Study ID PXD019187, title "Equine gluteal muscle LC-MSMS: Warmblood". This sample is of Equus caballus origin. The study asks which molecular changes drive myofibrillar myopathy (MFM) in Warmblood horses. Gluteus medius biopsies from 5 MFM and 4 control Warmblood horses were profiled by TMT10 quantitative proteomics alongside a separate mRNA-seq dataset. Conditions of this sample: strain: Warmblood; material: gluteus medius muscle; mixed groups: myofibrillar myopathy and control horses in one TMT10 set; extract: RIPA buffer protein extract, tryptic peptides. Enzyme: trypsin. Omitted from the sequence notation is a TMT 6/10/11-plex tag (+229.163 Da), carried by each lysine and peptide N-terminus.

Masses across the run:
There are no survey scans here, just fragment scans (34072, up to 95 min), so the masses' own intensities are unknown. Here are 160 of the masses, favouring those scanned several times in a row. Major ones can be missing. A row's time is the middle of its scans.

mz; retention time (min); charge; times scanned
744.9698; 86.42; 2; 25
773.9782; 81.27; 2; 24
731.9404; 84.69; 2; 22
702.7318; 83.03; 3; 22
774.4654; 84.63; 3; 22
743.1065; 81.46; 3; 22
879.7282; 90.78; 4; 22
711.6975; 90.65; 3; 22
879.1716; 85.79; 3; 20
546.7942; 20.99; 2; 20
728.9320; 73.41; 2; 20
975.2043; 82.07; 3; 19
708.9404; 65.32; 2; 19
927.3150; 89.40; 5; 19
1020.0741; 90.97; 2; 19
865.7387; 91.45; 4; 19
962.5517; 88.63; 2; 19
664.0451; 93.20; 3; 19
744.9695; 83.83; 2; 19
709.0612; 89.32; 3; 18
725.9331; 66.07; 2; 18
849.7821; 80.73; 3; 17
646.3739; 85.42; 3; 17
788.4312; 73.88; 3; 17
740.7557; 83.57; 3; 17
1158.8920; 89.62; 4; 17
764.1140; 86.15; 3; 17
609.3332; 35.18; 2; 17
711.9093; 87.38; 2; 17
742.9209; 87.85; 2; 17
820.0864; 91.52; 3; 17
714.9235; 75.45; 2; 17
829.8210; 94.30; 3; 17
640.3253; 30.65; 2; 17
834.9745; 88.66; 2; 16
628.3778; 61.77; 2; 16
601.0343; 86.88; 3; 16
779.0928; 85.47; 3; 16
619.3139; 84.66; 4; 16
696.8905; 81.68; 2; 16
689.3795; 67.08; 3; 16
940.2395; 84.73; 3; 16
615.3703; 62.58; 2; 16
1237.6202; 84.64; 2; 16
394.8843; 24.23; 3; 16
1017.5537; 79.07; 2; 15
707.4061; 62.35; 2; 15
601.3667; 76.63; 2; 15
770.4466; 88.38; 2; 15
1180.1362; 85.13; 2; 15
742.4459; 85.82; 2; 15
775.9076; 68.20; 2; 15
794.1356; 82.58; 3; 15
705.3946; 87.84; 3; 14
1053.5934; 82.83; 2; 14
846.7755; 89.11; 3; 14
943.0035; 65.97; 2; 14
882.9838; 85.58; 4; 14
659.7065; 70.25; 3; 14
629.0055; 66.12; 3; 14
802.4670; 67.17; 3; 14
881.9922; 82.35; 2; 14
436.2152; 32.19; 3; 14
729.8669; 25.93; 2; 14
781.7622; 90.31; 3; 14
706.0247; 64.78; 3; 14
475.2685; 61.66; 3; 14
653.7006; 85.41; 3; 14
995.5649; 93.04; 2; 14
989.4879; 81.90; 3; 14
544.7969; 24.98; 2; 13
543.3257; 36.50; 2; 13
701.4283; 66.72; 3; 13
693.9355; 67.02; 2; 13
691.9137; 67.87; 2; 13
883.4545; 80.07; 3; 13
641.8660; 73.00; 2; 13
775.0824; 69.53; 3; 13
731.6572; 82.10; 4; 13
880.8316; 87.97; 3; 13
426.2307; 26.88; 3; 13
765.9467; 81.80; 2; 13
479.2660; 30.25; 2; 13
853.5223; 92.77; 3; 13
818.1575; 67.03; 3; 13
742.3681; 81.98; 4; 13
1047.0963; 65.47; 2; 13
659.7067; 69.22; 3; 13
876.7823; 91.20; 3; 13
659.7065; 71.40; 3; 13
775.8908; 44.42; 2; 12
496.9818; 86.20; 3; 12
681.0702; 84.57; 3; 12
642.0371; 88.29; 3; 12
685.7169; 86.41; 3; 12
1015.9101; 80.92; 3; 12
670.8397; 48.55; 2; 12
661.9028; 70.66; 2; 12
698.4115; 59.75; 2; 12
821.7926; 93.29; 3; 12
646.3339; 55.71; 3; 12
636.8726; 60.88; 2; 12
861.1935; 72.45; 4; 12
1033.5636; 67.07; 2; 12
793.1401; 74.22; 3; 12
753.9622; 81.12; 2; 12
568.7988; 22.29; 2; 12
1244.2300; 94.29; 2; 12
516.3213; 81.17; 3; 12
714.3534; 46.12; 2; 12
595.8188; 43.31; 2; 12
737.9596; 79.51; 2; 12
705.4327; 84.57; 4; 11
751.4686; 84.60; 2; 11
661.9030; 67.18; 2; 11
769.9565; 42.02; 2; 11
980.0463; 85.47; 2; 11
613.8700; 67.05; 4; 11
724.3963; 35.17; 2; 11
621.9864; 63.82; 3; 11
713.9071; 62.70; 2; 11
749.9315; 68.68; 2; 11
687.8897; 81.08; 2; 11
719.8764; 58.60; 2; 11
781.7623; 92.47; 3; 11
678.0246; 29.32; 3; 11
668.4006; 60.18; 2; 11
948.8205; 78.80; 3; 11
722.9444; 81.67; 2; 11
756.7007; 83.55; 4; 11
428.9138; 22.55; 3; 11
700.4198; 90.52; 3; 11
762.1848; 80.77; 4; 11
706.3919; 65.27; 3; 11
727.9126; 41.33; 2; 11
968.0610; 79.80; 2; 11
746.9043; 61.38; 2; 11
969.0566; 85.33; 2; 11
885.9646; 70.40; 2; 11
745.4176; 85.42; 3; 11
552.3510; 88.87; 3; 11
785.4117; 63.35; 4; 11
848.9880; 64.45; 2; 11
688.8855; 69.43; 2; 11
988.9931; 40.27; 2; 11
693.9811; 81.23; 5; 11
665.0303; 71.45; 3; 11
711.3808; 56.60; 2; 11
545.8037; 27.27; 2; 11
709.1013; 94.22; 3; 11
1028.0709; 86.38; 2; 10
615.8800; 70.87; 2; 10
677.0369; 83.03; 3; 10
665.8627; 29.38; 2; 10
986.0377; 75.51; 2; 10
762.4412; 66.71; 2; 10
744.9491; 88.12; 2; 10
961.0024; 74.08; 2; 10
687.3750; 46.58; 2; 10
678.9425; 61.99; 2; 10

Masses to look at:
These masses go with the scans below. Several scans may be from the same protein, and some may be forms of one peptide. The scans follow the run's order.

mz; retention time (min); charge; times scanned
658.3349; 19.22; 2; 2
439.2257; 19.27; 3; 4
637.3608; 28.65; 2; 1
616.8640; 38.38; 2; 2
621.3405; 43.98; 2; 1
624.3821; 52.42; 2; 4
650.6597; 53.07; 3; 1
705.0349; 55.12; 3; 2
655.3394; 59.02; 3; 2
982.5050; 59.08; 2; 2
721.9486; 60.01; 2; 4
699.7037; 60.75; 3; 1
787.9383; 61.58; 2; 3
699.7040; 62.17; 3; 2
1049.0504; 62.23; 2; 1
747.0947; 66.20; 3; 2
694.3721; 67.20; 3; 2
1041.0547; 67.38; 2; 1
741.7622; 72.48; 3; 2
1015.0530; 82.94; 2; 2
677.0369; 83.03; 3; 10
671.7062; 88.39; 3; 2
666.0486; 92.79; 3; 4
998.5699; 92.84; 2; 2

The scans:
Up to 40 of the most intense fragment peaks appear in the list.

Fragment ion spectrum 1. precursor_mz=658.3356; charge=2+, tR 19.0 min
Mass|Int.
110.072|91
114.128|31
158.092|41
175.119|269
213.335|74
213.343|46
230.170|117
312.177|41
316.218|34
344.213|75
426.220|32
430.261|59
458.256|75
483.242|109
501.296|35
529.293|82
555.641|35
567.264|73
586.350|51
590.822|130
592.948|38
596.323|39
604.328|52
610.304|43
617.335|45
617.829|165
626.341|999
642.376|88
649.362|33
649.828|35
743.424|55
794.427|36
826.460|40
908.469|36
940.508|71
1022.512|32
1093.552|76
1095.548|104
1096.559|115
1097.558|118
Peaks accounted for: 175.119 -> y(1), 312.177 -> y(2), 426.220 -> y(3), 344.213 -> b(1), 458.256 -> b(2), 529.293 -> b(3), 642.376 -> b(4), 743.424 -> b(5), 158.092 -> y(1)-NH3, 610.304 -> y(5)-CH4SO, 794.427 -> y(7)-CH4SO, 908.469 -> y(8)-CH4SO, 826.460 -> b(6)-CH4SO, 940.508 -> b(7)-CH4SO, 316.218 -> a(1), 430.261 -> a(2), 501.296 -> a(3), 626.341 -> precursor-CH4SO^2, 649.828 -> precursor-NH3^2, 110.072 -> imm. H, 230.170 -> tag ion
Candidate: NNAITM[+15.9949]NHR
Assignment confidence: near certain

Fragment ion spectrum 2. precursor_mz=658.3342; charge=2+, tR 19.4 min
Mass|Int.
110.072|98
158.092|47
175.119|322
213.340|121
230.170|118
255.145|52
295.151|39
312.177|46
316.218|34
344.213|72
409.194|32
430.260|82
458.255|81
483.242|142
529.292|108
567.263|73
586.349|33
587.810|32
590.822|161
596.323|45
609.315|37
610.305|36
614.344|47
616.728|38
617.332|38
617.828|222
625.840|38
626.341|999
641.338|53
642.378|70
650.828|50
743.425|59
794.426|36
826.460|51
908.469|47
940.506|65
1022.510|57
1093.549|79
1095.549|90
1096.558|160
Same precursor as scan 1 and at about the same time. The peaks in common include that scan's b(1), b(2), b(3), b(4), b(5), y(1) and y(2).
Peaks accounted for: 175.119 -> y(1), 312.177 -> y(2), 344.213 -> b(1), 458.255 -> b(2), 529.292 -> b(3), 642.378 -> b(4), 743.425 -> b(5), 158.092 -> y(1)-NH3, 295.151 -> y(2)-NH3, 409.194 -> y(3)-NH3, 610.305 -> y(5)-CH4SO, 794.426 -> y(7)-CH4SO, 908.469 -> y(8)-CH4SO, 826.460 -> b(6)-CH4SO, 940.506 -> b(7)-CH4SO, 316.218 -> a(1), 430.260 -> a(2), 626.341 -> precursor-CH4SO^2, 110.072 -> imm. H, 230.170 -> tag ion
Candidate: NNAITM[+15.9949]NHR
Assignment confidence: near certain

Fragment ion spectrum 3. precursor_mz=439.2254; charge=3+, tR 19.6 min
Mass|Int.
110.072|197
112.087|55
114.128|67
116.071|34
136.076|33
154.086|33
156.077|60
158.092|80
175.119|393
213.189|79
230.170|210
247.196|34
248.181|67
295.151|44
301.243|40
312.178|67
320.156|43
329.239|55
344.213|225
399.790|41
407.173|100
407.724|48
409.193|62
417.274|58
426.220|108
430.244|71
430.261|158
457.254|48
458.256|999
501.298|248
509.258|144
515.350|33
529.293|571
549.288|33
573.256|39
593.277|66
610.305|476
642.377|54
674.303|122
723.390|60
The same neutral mass as scan 2, at another charge and at about the same time. Shared peaks include that scan's b(1), b(2), b(3), b(4), y(1) and y(2).
Peaks accounted for: 175.119 -> y(1), 312.178 -> y(2), 426.220 -> y(3), 573.256 -> y(4), 674.303 -> y(5), 344.213 -> b(1), 458.256 -> b(2), 529.293 -> b(3), 642.377 -> b(4), 158.092 -> y(1)-NH3, 295.151 -> y(2)-NH3, 409.193 -> y(3)-NH3, 509.258 -> y(4)-CH4SO, 610.305 -> y(5)-CH4SO, 723.390 -> y(6)-CH4SO, 430.261 -> a(2), 501.298 -> a(3), 110.072 -> imm. H, 112.087 -> imm. R-NH3, 230.170 -> tag ion
Candidate: NNAITM[+15.9949]NHR
Assignment confidence: near certain

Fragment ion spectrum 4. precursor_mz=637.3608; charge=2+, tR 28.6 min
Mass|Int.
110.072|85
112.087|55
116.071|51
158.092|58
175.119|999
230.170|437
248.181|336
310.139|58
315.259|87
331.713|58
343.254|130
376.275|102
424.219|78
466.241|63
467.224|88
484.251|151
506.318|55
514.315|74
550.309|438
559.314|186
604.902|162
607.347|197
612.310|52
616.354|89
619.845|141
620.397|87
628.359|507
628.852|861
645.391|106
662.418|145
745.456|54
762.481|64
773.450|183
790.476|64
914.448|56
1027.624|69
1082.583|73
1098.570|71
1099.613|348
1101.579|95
Peaks accounted for: 175.119 -> y(1), 484.251 -> y(4), 612.310 -> y(5), 466.241 -> y(7)^2, 343.254 -> b(1), 506.318 -> b(2), 662.418 -> b(3), 790.476 -> b(4), 1099.613 -> b(7), 550.309 -> b(7)^2, 158.092 -> y(1)-NH3, 467.224 -> y(4)-NH3, 914.448 -> y(7)-NH3, 645.391 -> b(3)-NH3, 773.450 -> b(4)-NH3, 1082.583 -> b(7)-NH3, 315.259 -> a(1), 762.481 -> a(4), 628.359 -> precursor-H2O^2, 628.852 -> precursor-NH3^2, 310.139 -> internal PPD, 112.087 -> imm. R-NH3, 230.170 -> tag ion
Candidate: IYRQPPDR
Assignment confidence: near certain

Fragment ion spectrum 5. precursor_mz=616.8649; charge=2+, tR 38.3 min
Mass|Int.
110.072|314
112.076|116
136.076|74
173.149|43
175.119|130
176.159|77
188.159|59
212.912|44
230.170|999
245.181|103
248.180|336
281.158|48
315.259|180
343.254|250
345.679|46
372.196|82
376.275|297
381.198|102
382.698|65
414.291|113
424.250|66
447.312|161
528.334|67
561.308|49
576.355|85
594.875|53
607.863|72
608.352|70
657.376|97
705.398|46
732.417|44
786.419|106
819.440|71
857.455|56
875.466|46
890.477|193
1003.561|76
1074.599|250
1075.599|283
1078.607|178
Peaks accounted for: 376.275 -> y(1), 447.312 -> y(2), 576.355 -> y(3), 705.398 -> y(4), 819.440 -> y(5), 890.477 -> y(6), 343.254 -> b(1), 414.291 -> b(2), 528.334 -> b(3), 657.376 -> b(4), 786.419 -> b(5), 857.455 -> b(6), 315.259 -> a(1), 607.863 -> precursor-H2O^2, 608.352 -> precursor-NH3^2, 230.170 -> tag ion
Candidate: LANEEAK
Assignment confidence: near certain

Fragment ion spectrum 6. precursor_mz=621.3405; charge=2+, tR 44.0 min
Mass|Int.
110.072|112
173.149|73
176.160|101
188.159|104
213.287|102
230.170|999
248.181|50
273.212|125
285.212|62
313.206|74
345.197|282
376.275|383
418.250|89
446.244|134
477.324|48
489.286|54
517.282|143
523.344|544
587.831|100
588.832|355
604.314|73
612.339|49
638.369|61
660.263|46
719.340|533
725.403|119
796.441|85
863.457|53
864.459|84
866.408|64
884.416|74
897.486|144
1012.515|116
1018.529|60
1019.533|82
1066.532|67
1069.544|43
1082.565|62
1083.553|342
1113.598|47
Peaks accounted for: 376.275 -> y(1), 523.344 -> y(2), 638.369 -> y(3), 725.403 -> y(4), 796.441 -> y(5), 897.486 -> y(6), 345.197 -> b(1), 446.244 -> b(2), 517.282 -> b(3), 604.314 -> b(4), 719.340 -> b(5), 866.408 -> b(6), 418.250 -> a(2), 489.286 -> a(3), 612.339 -> precursor-H2O^2, 230.170 -> tag ion
Candidate: DTASDFK
Assignment confidence: near certain

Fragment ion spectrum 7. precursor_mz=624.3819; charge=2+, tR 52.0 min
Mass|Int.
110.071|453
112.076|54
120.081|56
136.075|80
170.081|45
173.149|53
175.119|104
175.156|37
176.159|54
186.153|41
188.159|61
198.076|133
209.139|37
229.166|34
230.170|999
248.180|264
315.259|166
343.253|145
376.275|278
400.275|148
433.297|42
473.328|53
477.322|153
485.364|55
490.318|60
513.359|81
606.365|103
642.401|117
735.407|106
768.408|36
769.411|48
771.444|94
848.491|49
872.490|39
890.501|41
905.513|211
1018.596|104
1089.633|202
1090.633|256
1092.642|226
Peaks accounted for: 376.275 -> y(1), 477.322 -> y(2), 606.365 -> y(3), 735.407 -> y(4), 848.491 -> y(5), 905.513 -> y(6), 343.253 -> b(1), 400.275 -> b(2), 513.359 -> b(3), 642.401 -> b(4), 771.444 -> b(5), 872.490 -> b(6), 315.259 -> a(1), 485.364 -> a(3), 230.170 -> tag ion
Candidate: LGLEETK
Assignment confidence: near certain

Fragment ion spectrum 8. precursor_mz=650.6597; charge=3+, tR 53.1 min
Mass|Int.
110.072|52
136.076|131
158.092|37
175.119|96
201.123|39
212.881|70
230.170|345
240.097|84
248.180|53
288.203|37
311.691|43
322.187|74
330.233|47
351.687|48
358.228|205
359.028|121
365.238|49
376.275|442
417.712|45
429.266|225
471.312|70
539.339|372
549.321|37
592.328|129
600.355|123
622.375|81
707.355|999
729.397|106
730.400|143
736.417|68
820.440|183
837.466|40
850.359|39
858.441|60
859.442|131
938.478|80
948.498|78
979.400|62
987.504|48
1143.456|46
Peaks accounted for: 376.275 -> y(1), 539.339 -> y(2), 358.228 -> b(1), 429.266 -> b(2), 592.328 -> b(3), 707.355 -> b(4), 820.440 -> b(5), 948.498 -> b(6), 622.375 -> y(3)-CH4SO, 736.417 -> y(4)-CH4SO, 938.478 -> y(6)-CH4SO, 330.233 -> a(1), 136.076 -> imm. Y, 230.170 -> tag ion
Candidate: QAYDLQSDNM[+15.9949]YK
Assignment confidence: near certain

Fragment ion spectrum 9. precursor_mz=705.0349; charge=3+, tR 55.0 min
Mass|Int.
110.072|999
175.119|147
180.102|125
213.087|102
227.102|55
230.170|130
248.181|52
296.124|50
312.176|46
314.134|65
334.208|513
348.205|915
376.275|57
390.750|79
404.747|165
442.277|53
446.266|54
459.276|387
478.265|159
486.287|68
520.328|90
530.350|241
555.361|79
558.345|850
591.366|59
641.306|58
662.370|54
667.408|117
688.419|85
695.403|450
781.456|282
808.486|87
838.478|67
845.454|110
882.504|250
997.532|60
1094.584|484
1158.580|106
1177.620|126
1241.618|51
Peaks accounted for: 175.119 -> y(1), 845.454 -> y(7), 1158.580 -> y(10), 459.276 -> b(2), 558.345 -> b(3), 695.403 -> b(4), 348.205 -> b(4)^2, 808.486 -> b(5), 404.747 -> b(5)^2, 478.265 -> b(6)^2, 442.277 -> y(4)-CH4SO, 555.361 -> y(5)-CH4SO, 781.456 -> y(7)-CH4SO, 882.504 -> y(8)-CH4SO, 997.532 -> y(9)-CH4SO, 1094.584 -> y(10)-CH4SO, 1241.618 -> y(11)-CH4SO, 530.350 -> a(3), 667.408 -> a(4), 213.087 -> internal PD, 227.102 -> internal PE, 296.124 -> internal PDT-H2O, 314.134 -> internal PDT, 110.072 -> imm. H, 230.170 -> tag ion
Candidate: TQVHIM[+15.9949]PDTPEIM[+15.9949]LAR
Assignment confidence: very likely

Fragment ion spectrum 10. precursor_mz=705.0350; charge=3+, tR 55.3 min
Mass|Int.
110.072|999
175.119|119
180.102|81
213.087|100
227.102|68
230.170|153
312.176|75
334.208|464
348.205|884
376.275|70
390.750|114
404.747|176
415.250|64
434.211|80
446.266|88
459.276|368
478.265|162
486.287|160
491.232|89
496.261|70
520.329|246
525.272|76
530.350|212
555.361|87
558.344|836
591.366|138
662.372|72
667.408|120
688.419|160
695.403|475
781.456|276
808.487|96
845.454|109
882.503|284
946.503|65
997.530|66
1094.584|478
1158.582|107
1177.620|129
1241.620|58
Same precursor as scan 9 and at about the same time. The peaks in common include that scan's b(4), b(4)^2, b(5), b(5)^2, b(6)^2, y(1), y(7) and y(10).
Peaks accounted for: 175.119 -> y(1), 845.454 -> y(7), 946.503 -> y(8), 1158.582 -> y(10), 459.276 -> b(2), 558.344 -> b(3), 695.403 -> b(4), 348.205 -> b(4)^2, 808.487 -> b(5), 404.747 -> b(5)^2, 478.265 -> b(6)^2, 555.361 -> y(5)-CH4SO, 781.456 -> y(7)-CH4SO, 882.503 -> y(8)-CH4SO, 997.530 -> y(9)-CH4SO, 1094.584 -> y(10)-CH4SO, 1241.620 -> y(11)-CH4SO, 530.350 -> a(3), 667.408 -> a(4), 213.087 -> internal PD, 227.102 -> internal PE, 110.072 -> imm. H, 230.170 -> tag ion
Candidate: TQVHIM[+15.9949]PDTPEIM[+15.9949]LAR
Assignment confidence: near certain

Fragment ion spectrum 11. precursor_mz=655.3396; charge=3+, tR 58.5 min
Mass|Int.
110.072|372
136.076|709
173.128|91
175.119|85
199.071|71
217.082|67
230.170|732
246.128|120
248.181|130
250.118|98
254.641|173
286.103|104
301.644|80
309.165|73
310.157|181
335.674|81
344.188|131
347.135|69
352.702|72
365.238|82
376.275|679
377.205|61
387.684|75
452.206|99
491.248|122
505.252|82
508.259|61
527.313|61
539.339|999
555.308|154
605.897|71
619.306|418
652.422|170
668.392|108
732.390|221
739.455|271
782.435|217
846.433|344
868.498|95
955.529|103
Peaks accounted for: 376.275 -> y(1), 539.339 -> y(2), 652.422 -> y(3), 739.455 -> y(4), 868.498 -> y(5), 955.529 -> y(6), 377.205 -> b(1), 491.248 -> b(2), 619.306 -> b(3), 732.390 -> b(4), 846.433 -> b(5), 555.308 -> b(3)-CH4SO, 668.392 -> b(4)-CH4SO, 782.435 -> b(5)-CH4SO, 199.071 -> internal SE-H2O, 217.082 -> internal SE, 136.076 -> imm. Y, 230.170 -> tag ion
Candidate: M[+15.9949]NQINYSESLYK
Assignment confidence: near certain

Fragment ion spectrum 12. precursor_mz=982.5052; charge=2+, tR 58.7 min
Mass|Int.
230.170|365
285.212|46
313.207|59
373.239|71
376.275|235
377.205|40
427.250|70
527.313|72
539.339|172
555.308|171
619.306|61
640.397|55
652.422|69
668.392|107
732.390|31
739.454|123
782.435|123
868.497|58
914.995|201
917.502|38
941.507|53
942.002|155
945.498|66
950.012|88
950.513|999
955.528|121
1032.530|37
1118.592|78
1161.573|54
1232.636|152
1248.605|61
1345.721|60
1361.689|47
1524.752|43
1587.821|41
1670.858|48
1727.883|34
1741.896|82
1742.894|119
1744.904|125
Same neutral mass as scan 11, at another charge and at about the same time. The peaks in common include that scan's b(3), b(4), y(1), y(2), y(3), y(4), y(5) and y(6).
Peaks accounted for: 376.275 -> y(1), 539.339 -> y(2), 652.422 -> y(3), 739.454 -> y(4), 868.497 -> y(5), 955.528 -> y(6), 1118.592 -> y(7), 1232.636 -> y(8), 1345.721 -> y(9), 1587.821 -> y(11), 377.205 -> b(1), 619.306 -> b(3), 732.390 -> b(4), 427.250 -> b(2)-CH4SO, 555.308 -> b(3)-CH4SO, 668.392 -> b(4)-CH4SO, 782.435 -> b(5)-CH4SO, 945.498 -> b(6)-CH4SO, 1032.530 -> b(7)-CH4SO, 1161.573 -> b(8)-CH4SO, 1248.605 -> b(9)-CH4SO, 1361.689 -> b(10)-CH4SO, 1524.752 -> b(11)-CH4SO, 950.513 -> precursor-CH4SO^2, 230.170 -> tag ion
Candidate: M[+15.9949]NQINYSESLYK
Assignment confidence: near certain

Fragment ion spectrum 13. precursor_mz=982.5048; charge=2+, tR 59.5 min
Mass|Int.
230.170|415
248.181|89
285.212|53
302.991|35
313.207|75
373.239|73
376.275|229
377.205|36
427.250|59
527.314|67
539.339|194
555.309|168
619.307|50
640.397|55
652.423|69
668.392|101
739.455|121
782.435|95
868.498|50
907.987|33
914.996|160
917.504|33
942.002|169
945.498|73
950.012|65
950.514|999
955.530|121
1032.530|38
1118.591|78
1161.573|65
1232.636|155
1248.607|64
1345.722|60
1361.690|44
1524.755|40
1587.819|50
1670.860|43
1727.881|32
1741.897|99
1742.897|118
The same precursor as scan 12. Shared peaks include scan 12's y(3), y(4), y(5), y(6), y(7), y(8), y(9) and y(11).
Peaks accounted for: 376.275 -> y(1), 539.339 -> y(2), 652.423 -> y(3), 739.455 -> y(4), 868.498 -> y(5), 955.530 -> y(6), 1118.591 -> y(7), 1232.636 -> y(8), 1345.722 -> y(9), 1587.819 -> y(11), 377.205 -> b(1), 619.307 -> b(3), 427.250 -> b(2)-CH4SO, 555.309 -> b(3)-CH4SO, 668.392 -> b(4)-CH4SO, 782.435 -> b(5)-CH4SO, 945.498 -> b(6)-CH4SO, 1032.530 -> b(7)-CH4SO, 1161.573 -> b(8)-CH4SO, 1248.607 -> b(9)-CH4SO, 1361.690 -> b(10)-CH4SO, 1524.755 -> b(11)-CH4SO, 950.514 -> precursor-CH4SO^2, 230.170 -> tag ion
Candidate: M[+15.9949]NQINYSESLYK
Assignment confidence: near certain

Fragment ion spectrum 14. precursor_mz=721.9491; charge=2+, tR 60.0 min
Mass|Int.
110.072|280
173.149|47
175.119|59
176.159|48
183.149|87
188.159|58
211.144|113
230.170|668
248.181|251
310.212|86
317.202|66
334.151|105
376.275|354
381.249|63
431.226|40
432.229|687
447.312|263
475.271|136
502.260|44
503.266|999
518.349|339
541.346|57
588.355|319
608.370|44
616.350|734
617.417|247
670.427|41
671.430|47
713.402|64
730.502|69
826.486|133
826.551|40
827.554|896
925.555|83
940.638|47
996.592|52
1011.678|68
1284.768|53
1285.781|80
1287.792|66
Peaks accounted for: 376.275 -> y(1), 447.312 -> y(2), 518.349 -> y(3), 617.417 -> y(4), 730.502 -> y(5), 827.554 -> y(6), 940.638 -> y(7), 1011.678 -> y(8), 317.202 -> b(1), 432.229 -> b(2), 503.266 -> b(3), 616.350 -> b(4), 713.402 -> b(5), 826.486 -> b(6), 925.555 -> b(7), 996.592 -> b(8), 475.271 -> a(3), 588.355 -> a(4), 183.149 -> internal IP-CO, 211.144 -> internal IP, 310.212 -> internal PIV, 381.249 -> internal PIVA, 230.170 -> tag ion
Candidate: SDAIPIVAAK
Assignment confidence: near certain

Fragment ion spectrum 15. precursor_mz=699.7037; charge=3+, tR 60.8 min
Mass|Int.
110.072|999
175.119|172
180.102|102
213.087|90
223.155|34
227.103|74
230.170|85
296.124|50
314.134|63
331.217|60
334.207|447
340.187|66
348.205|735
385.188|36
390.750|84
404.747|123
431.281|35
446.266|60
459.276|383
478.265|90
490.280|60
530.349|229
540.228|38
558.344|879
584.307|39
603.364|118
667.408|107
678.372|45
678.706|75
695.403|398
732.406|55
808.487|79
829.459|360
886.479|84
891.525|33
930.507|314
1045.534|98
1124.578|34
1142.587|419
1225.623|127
Compared with scan 9, the neutral mass is about 15.99 Da lighter. Shared peaks include scan 9's b(2), b(3), b(4), b(4)^2, b(5), b(5)^2, b(6)^2 and y(1). Shifted by that mass: scan 9's y(7) to 829.459, y(10) to 1142.587.
Peaks accounted for: 175.119 -> y(1), 490.280 -> y(4), 603.364 -> y(5), 732.406 -> y(6), 829.459 -> y(7), 930.507 -> y(8), 1045.534 -> y(9), 1142.587 -> y(10), 331.217 -> b(1), 459.276 -> b(2), 558.344 -> b(3), 695.403 -> b(4), 348.205 -> b(4)^2, 808.487 -> b(5), 404.747 -> b(5)^2, 478.265 -> b(6)^2, 584.307 -> b(8)^2, 1124.578 -> y(10)-H2O, 1225.623 -> y(11)-CH4SO, 678.372 -> b(4)-NH3, 891.525 -> b(6)-CH4SO, 431.281 -> a(2), 530.349 -> a(3), 667.408 -> a(4), 213.087 -> internal PD, 227.103 -> internal PE, 296.124 -> internal PDT-H2O, 314.134 -> internal PDT, 340.187 -> internal PEI, 540.228 -> internal PDTPE, 110.072 -> imm. H, 230.170 -> tag ion
Candidate: TQVHIM[+15.9949]PDTPEIMLAR
Assignment confidence: near certain

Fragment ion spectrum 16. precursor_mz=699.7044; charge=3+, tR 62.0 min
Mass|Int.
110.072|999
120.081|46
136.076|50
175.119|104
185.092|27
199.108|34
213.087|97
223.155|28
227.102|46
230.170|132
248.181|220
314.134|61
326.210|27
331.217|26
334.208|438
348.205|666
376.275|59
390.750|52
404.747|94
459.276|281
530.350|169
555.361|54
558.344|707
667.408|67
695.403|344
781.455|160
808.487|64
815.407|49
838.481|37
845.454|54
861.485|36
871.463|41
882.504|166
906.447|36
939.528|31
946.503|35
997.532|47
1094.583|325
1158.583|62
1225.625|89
Same precursor as scan 15. A modification may sit on another residue here, which would move the fragments between the two sites. The peaks in common include that scan's b(1), b(2), b(3), b(4), b(4)^2, b(5), b(5)^2 and y(1).
Peaks accounted for: 175.119 -> y(1), 845.454 -> y(7), 946.503 -> y(8), 1158.583 -> y(10), 331.217 -> b(1), 459.276 -> b(2), 558.344 -> b(3), 695.403 -> b(4), 348.205 -> b(4)^2, 808.487 -> b(5), 404.747 -> b(5)^2, 939.528 -> b(6), 555.361 -> y(5)-CH4SO, 781.455 -> y(7)-CH4SO, 882.504 -> y(8)-CH4SO, 997.532 -> y(9)-CH4SO, 1094.583 -> y(10)-CH4SO, 1225.625 -> y(11)-CH4SO, 530.350 -> a(3), 667.408 -> a(4), 185.092 -> internal PD-CO, 199.108 -> internal TP, 213.087 -> internal PD, 227.102 -> internal PE, 314.134 -> internal PDT, 110.072 -> imm. H, 230.170 -> tag ion
Candidate: TQVHIMPDTPEIM[+15.9949]LAR
Assignment confidence: near certain

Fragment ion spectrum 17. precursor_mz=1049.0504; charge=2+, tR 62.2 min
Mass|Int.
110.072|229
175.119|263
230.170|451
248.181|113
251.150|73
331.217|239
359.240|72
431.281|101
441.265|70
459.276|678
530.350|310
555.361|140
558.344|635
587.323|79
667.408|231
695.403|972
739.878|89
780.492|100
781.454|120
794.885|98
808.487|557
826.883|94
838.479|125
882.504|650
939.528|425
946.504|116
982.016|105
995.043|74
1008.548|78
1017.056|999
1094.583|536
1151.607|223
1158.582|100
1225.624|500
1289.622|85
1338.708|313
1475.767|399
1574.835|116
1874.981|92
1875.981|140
The same neutral mass as scan 15, at another charge. A modification may sit on another residue here, which would move the fragments between the two sites. The peaks in common include that scan's b(1), b(2), b(3), b(4), b(5) and y(1).
Peaks accounted for: 175.119 -> y(1), 359.240 -> y(3), 946.504 -> y(8), 1158.582 -> y(10), 1289.622 -> y(11), 331.217 -> b(1), 459.276 -> b(2), 558.344 -> b(3), 695.403 -> b(4), 808.487 -> b(5), 939.528 -> b(6), 1151.607 -> b(8), 739.878 -> b(11)^2, 555.361 -> y(5)-CH4SO, 781.454 -> y(7)-CH4SO, 882.504 -> y(8)-CH4SO, 1094.583 -> y(10)-CH4SO, 1225.624 -> y(11)-CH4SO, 1338.708 -> y(12)-CH4SO, 1475.767 -> y(13)-CH4SO, 1574.835 -> y(14)-CH4SO, 441.265 -> b(2)-H2O, 431.281 -> a(2), 530.350 -> a(3), 667.408 -> a(4), 780.492 -> a(5), 1017.056 -> precursor-CH4SO^2, 251.150 -> internal HI, 110.072 -> imm. H, 230.170 -> tag ion
Candidate: TQVHIMPDTPEIM[+15.9949]LAR
Assignment confidence: near certain

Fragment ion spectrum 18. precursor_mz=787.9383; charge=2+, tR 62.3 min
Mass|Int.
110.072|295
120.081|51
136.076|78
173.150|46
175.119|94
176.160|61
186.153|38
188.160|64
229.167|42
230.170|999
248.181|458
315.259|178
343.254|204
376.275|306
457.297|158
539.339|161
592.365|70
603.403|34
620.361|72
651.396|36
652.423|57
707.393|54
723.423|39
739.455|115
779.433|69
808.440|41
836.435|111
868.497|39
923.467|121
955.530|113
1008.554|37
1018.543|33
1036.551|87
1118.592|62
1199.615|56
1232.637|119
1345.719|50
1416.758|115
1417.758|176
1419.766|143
Compared with scan 13, this peptide measures about 389.13 Da lighter. Shared peaks include that scan's y(1), y(2), y(3), y(4), y(5), y(6), y(7) and y(8).
Peaks accounted for: 376.275 -> y(1), 539.339 -> y(2), 652.423 -> y(3), 739.455 -> y(4), 868.497 -> y(5), 955.530 -> y(6), 1118.592 -> y(7), 1232.637 -> y(8), 343.254 -> b(1), 457.297 -> b(2), 620.361 -> b(3), 707.393 -> b(4), 836.435 -> b(5), 923.467 -> b(6), 1036.551 -> b(7), 1199.615 -> b(8), 1018.543 -> b(7)-H2O, 315.259 -> a(1), 592.365 -> a(3), 808.440 -> a(5), 1008.554 -> a(7), 779.433 -> precursor-NH3^2, 136.076 -> imm. Y, 230.170 -> tag ion
Candidate: INYSESLYK
Assignment confidence: near certain

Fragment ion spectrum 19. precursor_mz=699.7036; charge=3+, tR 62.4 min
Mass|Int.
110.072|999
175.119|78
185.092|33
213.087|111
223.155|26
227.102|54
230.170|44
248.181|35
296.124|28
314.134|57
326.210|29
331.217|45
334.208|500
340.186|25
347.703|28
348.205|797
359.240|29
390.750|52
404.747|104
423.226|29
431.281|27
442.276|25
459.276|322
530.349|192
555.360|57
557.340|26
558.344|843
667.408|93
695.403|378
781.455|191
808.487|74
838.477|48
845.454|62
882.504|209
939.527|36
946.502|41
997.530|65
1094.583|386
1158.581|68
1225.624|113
Same precursor as scan 15, but 2 min later. A modification may sit on another residue here, which would move the fragments between the two sites. Shared peaks include scan 15's b(1), b(2), b(3), b(4), b(4)^2, b(5), b(5)^2 and y(1).
Peaks accounted for: 175.119 -> y(1), 359.240 -> y(3), 845.454 -> y(7), 423.226 -> y(7)^2, 946.502 -> y(8), 1158.581 -> y(10), 331.217 -> b(1), 459.276 -> b(2), 558.344 -> b(3), 695.403 -> b(4), 348.205 -> b(4)^2, 808.487 -> b(5), 404.747 -> b(5)^2, 939.527 -> b(6), 442.276 -> y(4)-CH4SO, 555.360 -> y(5)-CH4SO, 781.455 -> y(7)-CH4SO, 882.504 -> y(8)-CH4SO, 997.530 -> y(9)-CH4SO, 1094.583 -> y(10)-CH4SO, 1225.624 -> y(11)-CH4SO, 431.281 -> a(2), 530.349 -> a(3), 667.408 -> a(4), 185.092 -> internal PD-CO, 213.087 -> internal PD, 227.102 -> internal PE, 296.124 -> internal PDT-H2O, 314.134 -> internal PDT, 340.186 -> internal PEI, 110.072 -> imm. H, 230.170 -> tag ion
Candidate: TQVHIMPDTPEIM[+15.9949]LAR
Assignment confidence: near certain

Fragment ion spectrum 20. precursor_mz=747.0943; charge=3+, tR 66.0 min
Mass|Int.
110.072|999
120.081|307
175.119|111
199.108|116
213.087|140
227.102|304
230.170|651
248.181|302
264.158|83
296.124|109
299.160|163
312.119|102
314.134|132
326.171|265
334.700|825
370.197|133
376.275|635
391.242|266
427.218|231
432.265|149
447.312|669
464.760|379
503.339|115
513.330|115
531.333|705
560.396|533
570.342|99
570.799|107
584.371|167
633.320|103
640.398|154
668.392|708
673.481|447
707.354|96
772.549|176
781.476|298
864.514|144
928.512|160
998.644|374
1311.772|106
Peaks accounted for: 376.275 -> y(1), 447.312 -> y(2), 560.396 -> y(3), 673.481 -> y(4), 772.549 -> y(5), 998.644 -> y(7), 1311.772 -> y(10), 432.265 -> b(2), 531.333 -> b(3), 668.392 -> b(4), 334.700 -> b(4)^2, 781.476 -> b(5), 391.242 -> b(5)^2, 928.512 -> b(6), 464.760 -> b(6)^2, 570.799 -> b(8)^2, 864.514 -> b(6)-CH4SO, 503.339 -> a(3), 640.398 -> a(4), 199.108 -> internal TP, 213.087 -> internal PD, 227.102 -> internal PE, 296.124 -> internal PDT-H2O, 314.134 -> internal PDT, 326.171 -> internal PEV, 427.218 -> internal TPEV, 110.072 -> imm. H, 230.170 -> tag ion
Candidate: TTVHIM[+15.9949]PDTPEVLLAK
Assignment confidence: near certain

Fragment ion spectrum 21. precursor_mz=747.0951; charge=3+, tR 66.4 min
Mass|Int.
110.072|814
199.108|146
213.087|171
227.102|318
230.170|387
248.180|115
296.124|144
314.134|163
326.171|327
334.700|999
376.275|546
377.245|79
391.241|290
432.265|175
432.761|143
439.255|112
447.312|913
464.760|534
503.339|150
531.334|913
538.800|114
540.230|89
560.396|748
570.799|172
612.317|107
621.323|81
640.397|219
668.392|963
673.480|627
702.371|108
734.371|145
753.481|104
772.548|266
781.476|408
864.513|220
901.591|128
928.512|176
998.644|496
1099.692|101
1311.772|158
Same precursor as scan 20 and at about the same time. The peaks in common include that scan's b(8)^2, y(1), y(2), y(3), y(4), y(5), y(7) and y(10).
Peaks accounted for: 376.275 -> y(1), 447.312 -> y(2), 560.396 -> y(3), 673.480 -> y(4), 772.548 -> y(5), 901.591 -> y(6), 998.644 -> y(7), 1099.692 -> y(8), 1311.772 -> y(10), 432.265 -> b(2), 531.334 -> b(3), 668.392 -> b(4), 334.700 -> b(4)^2, 781.476 -> b(5), 391.241 -> b(5)^2, 928.512 -> b(6), 464.760 -> b(6)^2, 570.799 -> b(8)^2, 621.323 -> b(9)^2, 734.371 -> b(11)^2, 864.513 -> b(6)-CH4SO, 612.317 -> b(9)-H2O^2, 503.339 -> a(3), 640.397 -> a(4), 753.481 -> a(5), 199.108 -> internal TP, 213.087 -> internal PD, 227.102 -> internal PE, 296.124 -> internal PDT-H2O, 314.134 -> internal PDT, 326.171 -> internal PEV, 439.255 -> internal PEVL, 540.230 -> internal PDTPE, 110.072 -> imm. H, 230.170 -> tag ion
Candidate: TTVHIM[+15.9949]PDTPEVLLAK
Assignment confidence: near certain

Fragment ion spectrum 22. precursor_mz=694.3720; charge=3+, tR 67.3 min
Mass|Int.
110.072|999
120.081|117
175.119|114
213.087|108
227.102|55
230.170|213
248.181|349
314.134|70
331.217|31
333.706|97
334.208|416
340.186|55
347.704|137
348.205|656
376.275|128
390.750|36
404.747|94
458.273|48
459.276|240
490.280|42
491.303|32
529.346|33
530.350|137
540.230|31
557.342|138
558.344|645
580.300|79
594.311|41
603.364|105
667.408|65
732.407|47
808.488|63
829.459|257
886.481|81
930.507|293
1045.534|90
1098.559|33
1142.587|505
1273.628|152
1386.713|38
Compared with scan 17, the neutral mass is about 15.99 Da lighter. Shared peaks include that scan's b(1), b(2), b(3), b(5) and y(1). Shifted by that mass: that scan's y(8) to 930.507, y(10) to 1142.587, y(11) to 1273.628.
Peaks accounted for: 175.119 -> y(1), 490.280 -> y(4), 603.364 -> y(5), 732.407 -> y(6), 829.459 -> y(7), 930.507 -> y(8), 1045.534 -> y(9), 1142.587 -> y(10), 1273.628 -> y(11), 1386.713 -> y(12), 331.217 -> b(1), 459.276 -> b(2), 558.344 -> b(3), 348.205 -> b(4)^2, 808.488 -> b(5), 404.747 -> b(5)^2, 530.350 -> a(3), 213.087 -> internal PD, 227.102 -> internal PE, 314.134 -> internal PDT, 340.186 -> internal PEI, 540.230 -> internal PDTPE, 110.072 -> imm. H, 230.170 -> tag ion
Candidate: TQVHIMPDTPEIMLAR
Assignment confidence: near certain

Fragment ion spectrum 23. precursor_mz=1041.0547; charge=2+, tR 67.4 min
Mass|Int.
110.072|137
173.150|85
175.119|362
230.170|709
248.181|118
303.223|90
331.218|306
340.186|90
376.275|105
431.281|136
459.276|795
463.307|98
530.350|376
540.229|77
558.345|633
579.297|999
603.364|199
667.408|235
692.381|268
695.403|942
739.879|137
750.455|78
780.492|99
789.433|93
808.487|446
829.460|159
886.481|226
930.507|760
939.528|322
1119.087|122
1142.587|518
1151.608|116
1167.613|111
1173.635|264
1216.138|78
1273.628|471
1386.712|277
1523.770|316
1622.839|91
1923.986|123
Same neutral mass as scan 22, in a different charge state and at about the same time. Shared peaks include scan 22's b(5), y(1), y(5), y(7), y(8), y(10), y(11) and y(12).
Peaks accounted for: 175.119 -> y(1), 603.364 -> y(5), 829.460 -> y(7), 930.507 -> y(8), 1142.587 -> y(10), 1273.628 -> y(11), 1386.712 -> y(12), 1523.770 -> y(13), 1622.839 -> y(14), 331.218 -> b(1), 459.276 -> b(2), 558.345 -> b(3), 695.403 -> b(4), 808.487 -> b(5), 939.528 -> b(6), 1151.608 -> b(8), 739.879 -> b(11)^2, 303.223 -> a(1), 431.281 -> a(2), 530.350 -> a(3), 667.408 -> a(4), 780.492 -> a(5), 340.186 -> internal PEI, 540.229 -> internal PDTPE, 110.072 -> imm. H, 230.170 -> tag ion
Candidate: TQVHIMPDTPEIMLAR
Assignment confidence: near certain
Probably co-isolated: SFDIPPPPMDEKHPYYSSISK (3+, m/z 1041.55): 376.275 -> y(1), 463.307 -> y(2), 579.297 -> b(3), 692.381 -> b(4), 750.455 -> y(5), 789.433 -> b(5), 886.481 -> b(6), 1173.635 -> y(8)

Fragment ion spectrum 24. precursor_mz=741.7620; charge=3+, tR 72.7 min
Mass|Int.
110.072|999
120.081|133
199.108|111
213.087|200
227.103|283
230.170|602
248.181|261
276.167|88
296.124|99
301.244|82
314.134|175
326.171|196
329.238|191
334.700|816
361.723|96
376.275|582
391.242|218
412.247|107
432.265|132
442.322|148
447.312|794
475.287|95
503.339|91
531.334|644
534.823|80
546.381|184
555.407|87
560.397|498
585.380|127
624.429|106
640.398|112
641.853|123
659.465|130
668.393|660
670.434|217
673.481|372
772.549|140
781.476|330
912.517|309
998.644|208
Against scan 20, this peptide measures about 16.00 Da lighter. Recurring here: scan 20's b(5), b(5)^2, y(1), y(2), y(3), y(4), y(5) and y(7). Moved by the same mass: that scan's b(6) to 912.517.
Peaks accounted for: 376.275 -> y(1), 447.312 -> y(2), 560.397 -> y(3), 673.481 -> y(4), 772.549 -> y(5), 998.644 -> y(7), 432.265 -> b(2), 531.334 -> b(3), 668.393 -> b(4), 334.700 -> b(4)^2, 781.476 -> b(5), 391.242 -> b(5)^2, 912.517 -> b(6), 503.339 -> a(3), 640.398 -> a(4), 199.108 -> internal TP, 213.087 -> internal PD, 227.103 -> internal PE, 296.124 -> internal PDT-H2O, 314.134 -> internal PDT, 326.171 -> internal PEV, 110.072 -> imm. H, 230.170 -> tag ion
Candidate: TTVHIMPDTPEVLLAK
Assignment confidence: near certain

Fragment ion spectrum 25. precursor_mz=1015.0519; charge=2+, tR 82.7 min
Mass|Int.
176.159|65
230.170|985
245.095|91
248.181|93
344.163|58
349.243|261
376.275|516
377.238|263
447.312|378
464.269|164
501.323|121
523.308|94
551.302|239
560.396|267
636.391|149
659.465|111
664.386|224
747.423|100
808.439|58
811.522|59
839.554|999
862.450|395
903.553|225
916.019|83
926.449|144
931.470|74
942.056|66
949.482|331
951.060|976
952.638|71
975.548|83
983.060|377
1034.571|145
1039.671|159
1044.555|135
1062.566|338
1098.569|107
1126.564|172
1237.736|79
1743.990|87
Peaks accounted for: 376.275 -> y(1), 447.312 -> y(2), 560.396 -> y(3), 659.465 -> y(4), 903.553 -> y(6), 377.238 -> b(1), 464.269 -> b(2), 551.302 -> b(3), 664.386 -> b(4), 926.449 -> b(6), 1126.564 -> b(8), 839.554 -> y(6)-CH4SO, 952.638 -> y(7)-CH4SO, 1039.671 -> y(8)-CH4SO, 747.423 -> b(5)-CH4SO, 862.450 -> b(6)-CH4SO, 949.482 -> b(7)-CH4SO, 1062.566 -> b(8)-CH4SO, 349.243 -> a(1), 523.308 -> a(3), 636.391 -> a(4), 1098.569 -> a(8), 983.060 -> precursor-CH4SO^2, 344.163 -> internal PM[+15.9949]V, 230.170 -> tag ion
Candidate: FSSLM[+15.9949]DSIPM[+15.9949]VLAK
Assignment confidence: near certain

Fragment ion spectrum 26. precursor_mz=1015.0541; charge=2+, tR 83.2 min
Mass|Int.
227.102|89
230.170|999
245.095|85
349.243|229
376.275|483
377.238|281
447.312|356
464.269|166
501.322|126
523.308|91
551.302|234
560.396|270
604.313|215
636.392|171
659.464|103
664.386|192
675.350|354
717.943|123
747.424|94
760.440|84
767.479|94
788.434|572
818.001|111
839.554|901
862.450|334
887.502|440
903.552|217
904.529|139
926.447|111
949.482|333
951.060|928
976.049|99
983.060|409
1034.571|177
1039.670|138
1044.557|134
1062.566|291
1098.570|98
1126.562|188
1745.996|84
Same precursor as scan 25 and at about the same time. The peaks in common include scan 25's b(4), b(6), b(8), y(1), y(2), y(3), y(4) and y(6).
Peaks accounted for: 376.275 -> y(1), 447.312 -> y(2), 560.396 -> y(3), 659.464 -> y(4), 903.552 -> y(6), 377.238 -> b(1), 464.269 -> b(2), 551.302 -> b(3), 664.386 -> b(4), 926.447 -> b(6), 1126.562 -> b(8), 839.554 -> y(6)-CH4SO, 1039.670 -> y(8)-CH4SO, 747.424 -> b(5)-CH4SO, 862.450 -> b(6)-CH4SO, 949.482 -> b(7)-CH4SO, 1062.566 -> b(8)-CH4SO, 349.243 -> a(1), 523.308 -> a(3), 636.392 -> a(4), 1098.570 -> a(8), 983.060 -> precursor-CH4SO^2, 230.170 -> tag ion
Candidate: FSSLM[+15.9949]DSIPM[+15.9949]VLAK
Assignment confidence: near certain

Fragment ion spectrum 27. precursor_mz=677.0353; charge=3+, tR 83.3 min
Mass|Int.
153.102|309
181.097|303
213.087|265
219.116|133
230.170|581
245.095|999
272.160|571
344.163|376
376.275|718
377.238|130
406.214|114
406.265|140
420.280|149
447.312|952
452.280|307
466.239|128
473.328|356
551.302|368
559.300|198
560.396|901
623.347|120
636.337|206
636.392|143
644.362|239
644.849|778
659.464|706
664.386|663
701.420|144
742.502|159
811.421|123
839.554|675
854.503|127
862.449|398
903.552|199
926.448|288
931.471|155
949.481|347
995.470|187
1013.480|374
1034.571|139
The same neutral mass as scan 25, in a different charge state. The peaks in common include that scan's b(3), b(4), b(6), y(1), y(2), y(3), y(4) and y(6).
Peaks accounted for: 376.275 -> y(1), 447.312 -> y(2), 560.396 -> y(3), 659.464 -> y(4), 903.552 -> y(6), 452.280 -> y(6)^2, 377.238 -> b(1), 551.302 -> b(3), 664.386 -> b(4), 811.421 -> b(5), 926.448 -> b(6), 1013.480 -> b(7), 742.502 -> y(5)-CH4SO, 839.554 -> y(6)-CH4SO, 420.280 -> y(6)-CH4SO^2, 862.449 -> b(6)-CH4SO, 949.481 -> b(7)-CH4SO, 995.470 -> b(7)-H2O, 636.392 -> a(4), 245.095 -> internal PM[+15.9949], 344.163 -> internal PM[+15.9949]V, 230.170 -> tag ion
Candidate: FSSLM[+15.9949]DSIPM[+15.9949]VLAK
Assignment confidence: near certain

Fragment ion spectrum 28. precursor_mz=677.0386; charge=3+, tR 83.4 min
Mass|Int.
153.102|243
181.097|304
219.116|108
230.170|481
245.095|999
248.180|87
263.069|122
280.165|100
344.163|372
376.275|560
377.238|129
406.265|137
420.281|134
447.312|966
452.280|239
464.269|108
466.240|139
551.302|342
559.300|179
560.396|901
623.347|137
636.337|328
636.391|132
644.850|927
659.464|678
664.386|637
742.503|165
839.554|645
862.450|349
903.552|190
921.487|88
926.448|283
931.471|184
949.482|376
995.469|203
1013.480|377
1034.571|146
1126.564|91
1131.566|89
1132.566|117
The same neutral mass as scan 26, in a different charge state and at about the same time. The peaks in common include that scan's b(4), b(6), b(8), y(1), y(2), y(3), y(4) and y(6).
Peaks accounted for: 376.275 -> y(1), 447.312 -> y(2), 560.396 -> y(3), 659.464 -> y(4), 903.552 -> y(6), 452.280 -> y(6)^2, 377.238 -> b(1), 464.269 -> b(2), 551.302 -> b(3), 664.386 -> b(4), 926.448 -> b(6), 1013.480 -> b(7), 1126.564 -> b(8), 742.503 -> y(5)-CH4SO, 839.554 -> y(6)-CH4SO, 420.281 -> y(6)-CH4SO^2, 862.450 -> b(6)-CH4SO, 949.482 -> b(7)-CH4SO, 995.469 -> b(7)-H2O, 636.391 -> a(4), 245.095 -> internal PM[+15.9949], 263.069 -> internal M[+15.9949]D, 344.163 -> internal PM[+15.9949]V, 230.170 -> tag ion
Candidate: FSSLM[+15.9949]DSIPM[+15.9949]VLAK
Assignment confidence: near certain

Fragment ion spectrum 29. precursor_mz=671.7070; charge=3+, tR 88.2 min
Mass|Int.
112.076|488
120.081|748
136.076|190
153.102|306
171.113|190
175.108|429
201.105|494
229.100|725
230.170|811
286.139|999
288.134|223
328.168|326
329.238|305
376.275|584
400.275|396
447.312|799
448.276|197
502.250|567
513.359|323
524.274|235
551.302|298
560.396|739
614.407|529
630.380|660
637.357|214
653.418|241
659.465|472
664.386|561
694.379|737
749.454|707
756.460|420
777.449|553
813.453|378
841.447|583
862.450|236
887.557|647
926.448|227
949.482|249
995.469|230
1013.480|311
Compared with scan 27, this peptide measures about 15.98 Da lighter. The peaks in common include scan 27's b(3), b(4), b(6), b(7), y(1), y(2), y(3) and y(4). Shifted by that mass: scan 27's y(6) to 887.557.
Peaks accounted for: 376.275 -> y(1), 447.312 -> y(2), 560.396 -> y(3), 659.465 -> y(4), 887.557 -> y(6), 551.302 -> b(3), 664.386 -> b(4), 926.448 -> b(6), 1013.480 -> b(7), 862.450 -> b(6)-CH4SO, 949.482 -> b(7)-CH4SO, 995.469 -> b(7)-H2O, 328.168 -> internal PMV, 120.081 -> imm. F, 230.170 -> tag ion
Candidate: FSSLM[+15.9949]DSIPMVLAK
Assignment confidence: near certain

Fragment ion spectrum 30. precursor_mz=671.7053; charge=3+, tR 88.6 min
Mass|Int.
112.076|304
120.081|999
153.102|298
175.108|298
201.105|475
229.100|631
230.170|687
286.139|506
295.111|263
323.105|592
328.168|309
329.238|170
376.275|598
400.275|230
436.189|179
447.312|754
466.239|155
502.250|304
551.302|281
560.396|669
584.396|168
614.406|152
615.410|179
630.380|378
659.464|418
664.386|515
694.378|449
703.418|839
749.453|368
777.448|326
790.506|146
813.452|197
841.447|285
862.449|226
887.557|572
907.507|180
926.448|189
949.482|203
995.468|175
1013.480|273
Same precursor as scan 29 and at about the same time. The peaks in common include that scan's b(4), b(6), b(7), y(1), y(2), y(3), y(4) and y(6).
Peaks accounted for: 376.275 -> y(1), 447.312 -> y(2), 560.396 -> y(3), 659.464 -> y(4), 790.506 -> y(5), 887.557 -> y(6), 551.302 -> b(3), 664.386 -> b(4), 926.448 -> b(6), 1013.480 -> b(7), 862.449 -> b(6)-CH4SO, 949.482 -> b(7)-CH4SO, 995.468 -> b(7)-H2O, 328.168 -> internal PMV, 120.081 -> imm. F, 230.170 -> tag ion
Candidate: FSSLM[+15.9949]DSIPMVLAK
Assignment confidence: near certain

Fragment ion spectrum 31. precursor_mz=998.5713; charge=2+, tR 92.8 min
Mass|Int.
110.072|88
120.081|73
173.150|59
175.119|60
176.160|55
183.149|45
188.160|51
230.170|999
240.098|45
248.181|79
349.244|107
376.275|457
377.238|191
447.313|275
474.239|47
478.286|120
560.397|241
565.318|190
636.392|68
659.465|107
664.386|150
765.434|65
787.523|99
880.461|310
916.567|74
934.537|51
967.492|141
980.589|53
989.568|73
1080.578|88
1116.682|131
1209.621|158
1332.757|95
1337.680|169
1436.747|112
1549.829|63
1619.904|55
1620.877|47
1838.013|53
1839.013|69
Peaks accounted for: 376.275 -> y(1), 447.313 -> y(2), 560.397 -> y(3), 659.465 -> y(4), 787.523 -> y(5), 916.567 -> y(6), 1116.682 -> y(8), 1332.757 -> y(10), 1619.904 -> y(13), 377.238 -> b(1), 478.286 -> b(2), 565.318 -> b(3), 664.386 -> b(4), 765.434 -> b(5), 880.461 -> b(6), 967.492 -> b(7), 1080.578 -> b(8), 1209.621 -> b(9), 1337.680 -> b(10), 1436.747 -> b(11), 1549.829 -> b(12), 1620.877 -> b(13), 349.244 -> a(1), 636.392 -> a(4), 989.568 -> precursor-H2O^2, 120.081 -> imm. F, 230.170 -> tag ion
Candidate: FTSVTDSLEQVLAK
Assignment confidence: near certain

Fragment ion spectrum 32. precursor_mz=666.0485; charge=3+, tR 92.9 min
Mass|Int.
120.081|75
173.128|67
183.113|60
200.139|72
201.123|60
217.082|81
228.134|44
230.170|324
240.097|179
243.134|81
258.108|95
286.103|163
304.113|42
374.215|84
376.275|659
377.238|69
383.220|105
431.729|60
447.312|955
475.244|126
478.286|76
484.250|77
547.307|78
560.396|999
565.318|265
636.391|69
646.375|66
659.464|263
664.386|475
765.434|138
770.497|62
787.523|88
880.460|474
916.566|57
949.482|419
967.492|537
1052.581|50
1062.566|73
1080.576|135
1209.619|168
Same neutral mass as scan 31, in a different charge state and at about the same time. Recurring here: scan 31's b(8), b(9), y(1), y(2), y(3), y(4), y(5) and y(6).
Peaks accounted for: 376.275 -> y(1), 447.312 -> y(2), 560.396 -> y(3), 659.464 -> y(4), 787.523 -> y(5), 916.566 -> y(6), 377.238 -> b(1), 478.286 -> b(2), 565.318 -> b(3), 664.386 -> b(4), 765.434 -> b(5), 880.460 -> b(6), 967.492 -> b(7), 1080.576 -> b(8), 1209.619 -> b(9), 770.497 -> y(5)-NH3, 547.307 -> b(3)-H2O, 646.375 -> b(4)-H2O, 949.482 -> b(7)-H2O, 1062.566 -> b(8)-H2O, 636.391 -> a(4), 1052.581 -> a(8), 173.128 -> internal VT-CO, 183.113 -> internal VT-H2O, 200.139 -> internal QV-CO, 201.123 -> internal VT, 217.082 -> internal TD, 228.134 -> internal QV, 240.097 -> internal EQ-H2O, 243.134 -> internal LE, 258.108 -> internal EQ, 286.103 -> internal TDS-H2O, 304.113 -> internal TDS, 120.081 -> imm. F, 230.170 -> tag ion
Candidate: FTSVTDSLEQVLAK
Assignment confidence: near certain

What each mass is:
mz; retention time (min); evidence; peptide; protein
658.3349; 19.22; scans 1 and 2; NNAITM[+15.9949]NHR; NEB
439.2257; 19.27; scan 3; NNAITM[+15.9949]NHR; NEB
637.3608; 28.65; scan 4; IYRQPPDR; NEB
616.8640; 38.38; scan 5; LANEEAK; NEB
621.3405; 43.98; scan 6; DTASDFK; NEB
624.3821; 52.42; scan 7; LGLEETK; NEB
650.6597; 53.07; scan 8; QAYDLQSDNM[+15.9949]YK; NEB
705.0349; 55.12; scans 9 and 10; TQVHIM[+15.9949]PDTPEIM[+15.9949]LAR; NEB
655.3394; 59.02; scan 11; M[+15.9949]NQINYSESLYK; NEB
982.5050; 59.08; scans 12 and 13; M[+15.9949]NQINYSESLYK; NEB
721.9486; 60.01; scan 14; SDAIPIVAAK; NEB
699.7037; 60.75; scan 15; TQVHIM[+15.9949]PDTPEIMLAR; NEB
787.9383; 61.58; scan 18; INYSESLYK; NEB
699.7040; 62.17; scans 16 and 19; TQVHIMPDTPEIM[+15.9949]LAR; NEB
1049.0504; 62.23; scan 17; TQVHIMPDTPEIM[+15.9949]LAR; NEB
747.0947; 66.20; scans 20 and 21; TTVHIM[+15.9949]PDTPEVLLAK; NEB
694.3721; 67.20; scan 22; TQVHIMPDTPEIMLAR; NEB
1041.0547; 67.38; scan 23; TQVHIMPDTPEIMLAR; NEB
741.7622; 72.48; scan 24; TTVHIMPDTPEVLLAK; NEB
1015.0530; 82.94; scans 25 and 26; FSSLM[+15.9949]DSIPM[+15.9949]VLAK; NEB
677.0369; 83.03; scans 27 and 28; FSSLM[+15.9949]DSIPM[+15.9949]VLAK; NEB
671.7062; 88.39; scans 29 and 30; FSSLM[+15.9949]DSIPMVLAK; NEB
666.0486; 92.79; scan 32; FTSVTDSLEQVLAK; NEB
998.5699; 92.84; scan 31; FTSVTDSLEQVLAK; NEB

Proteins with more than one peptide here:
- Scans 1, 2, 3, 4, 5, 6, 7, 8, 9, 10, 11, 12, 13, 14, 15, 16, 17, 18, 19, 20, 21, 22, 23, 24, 25, 26, 27, 28, 29, 30, 31 and 32: 13 peptides of Nebulin (NEB, F6U1P4). These scans cover residues 2695-2717, 2728-2743, 2756-2762, 2783-2789, 2884-2895, 2928-2935, 2938-2951, 2971-3005 and 3013-3022 of its 8067 residues.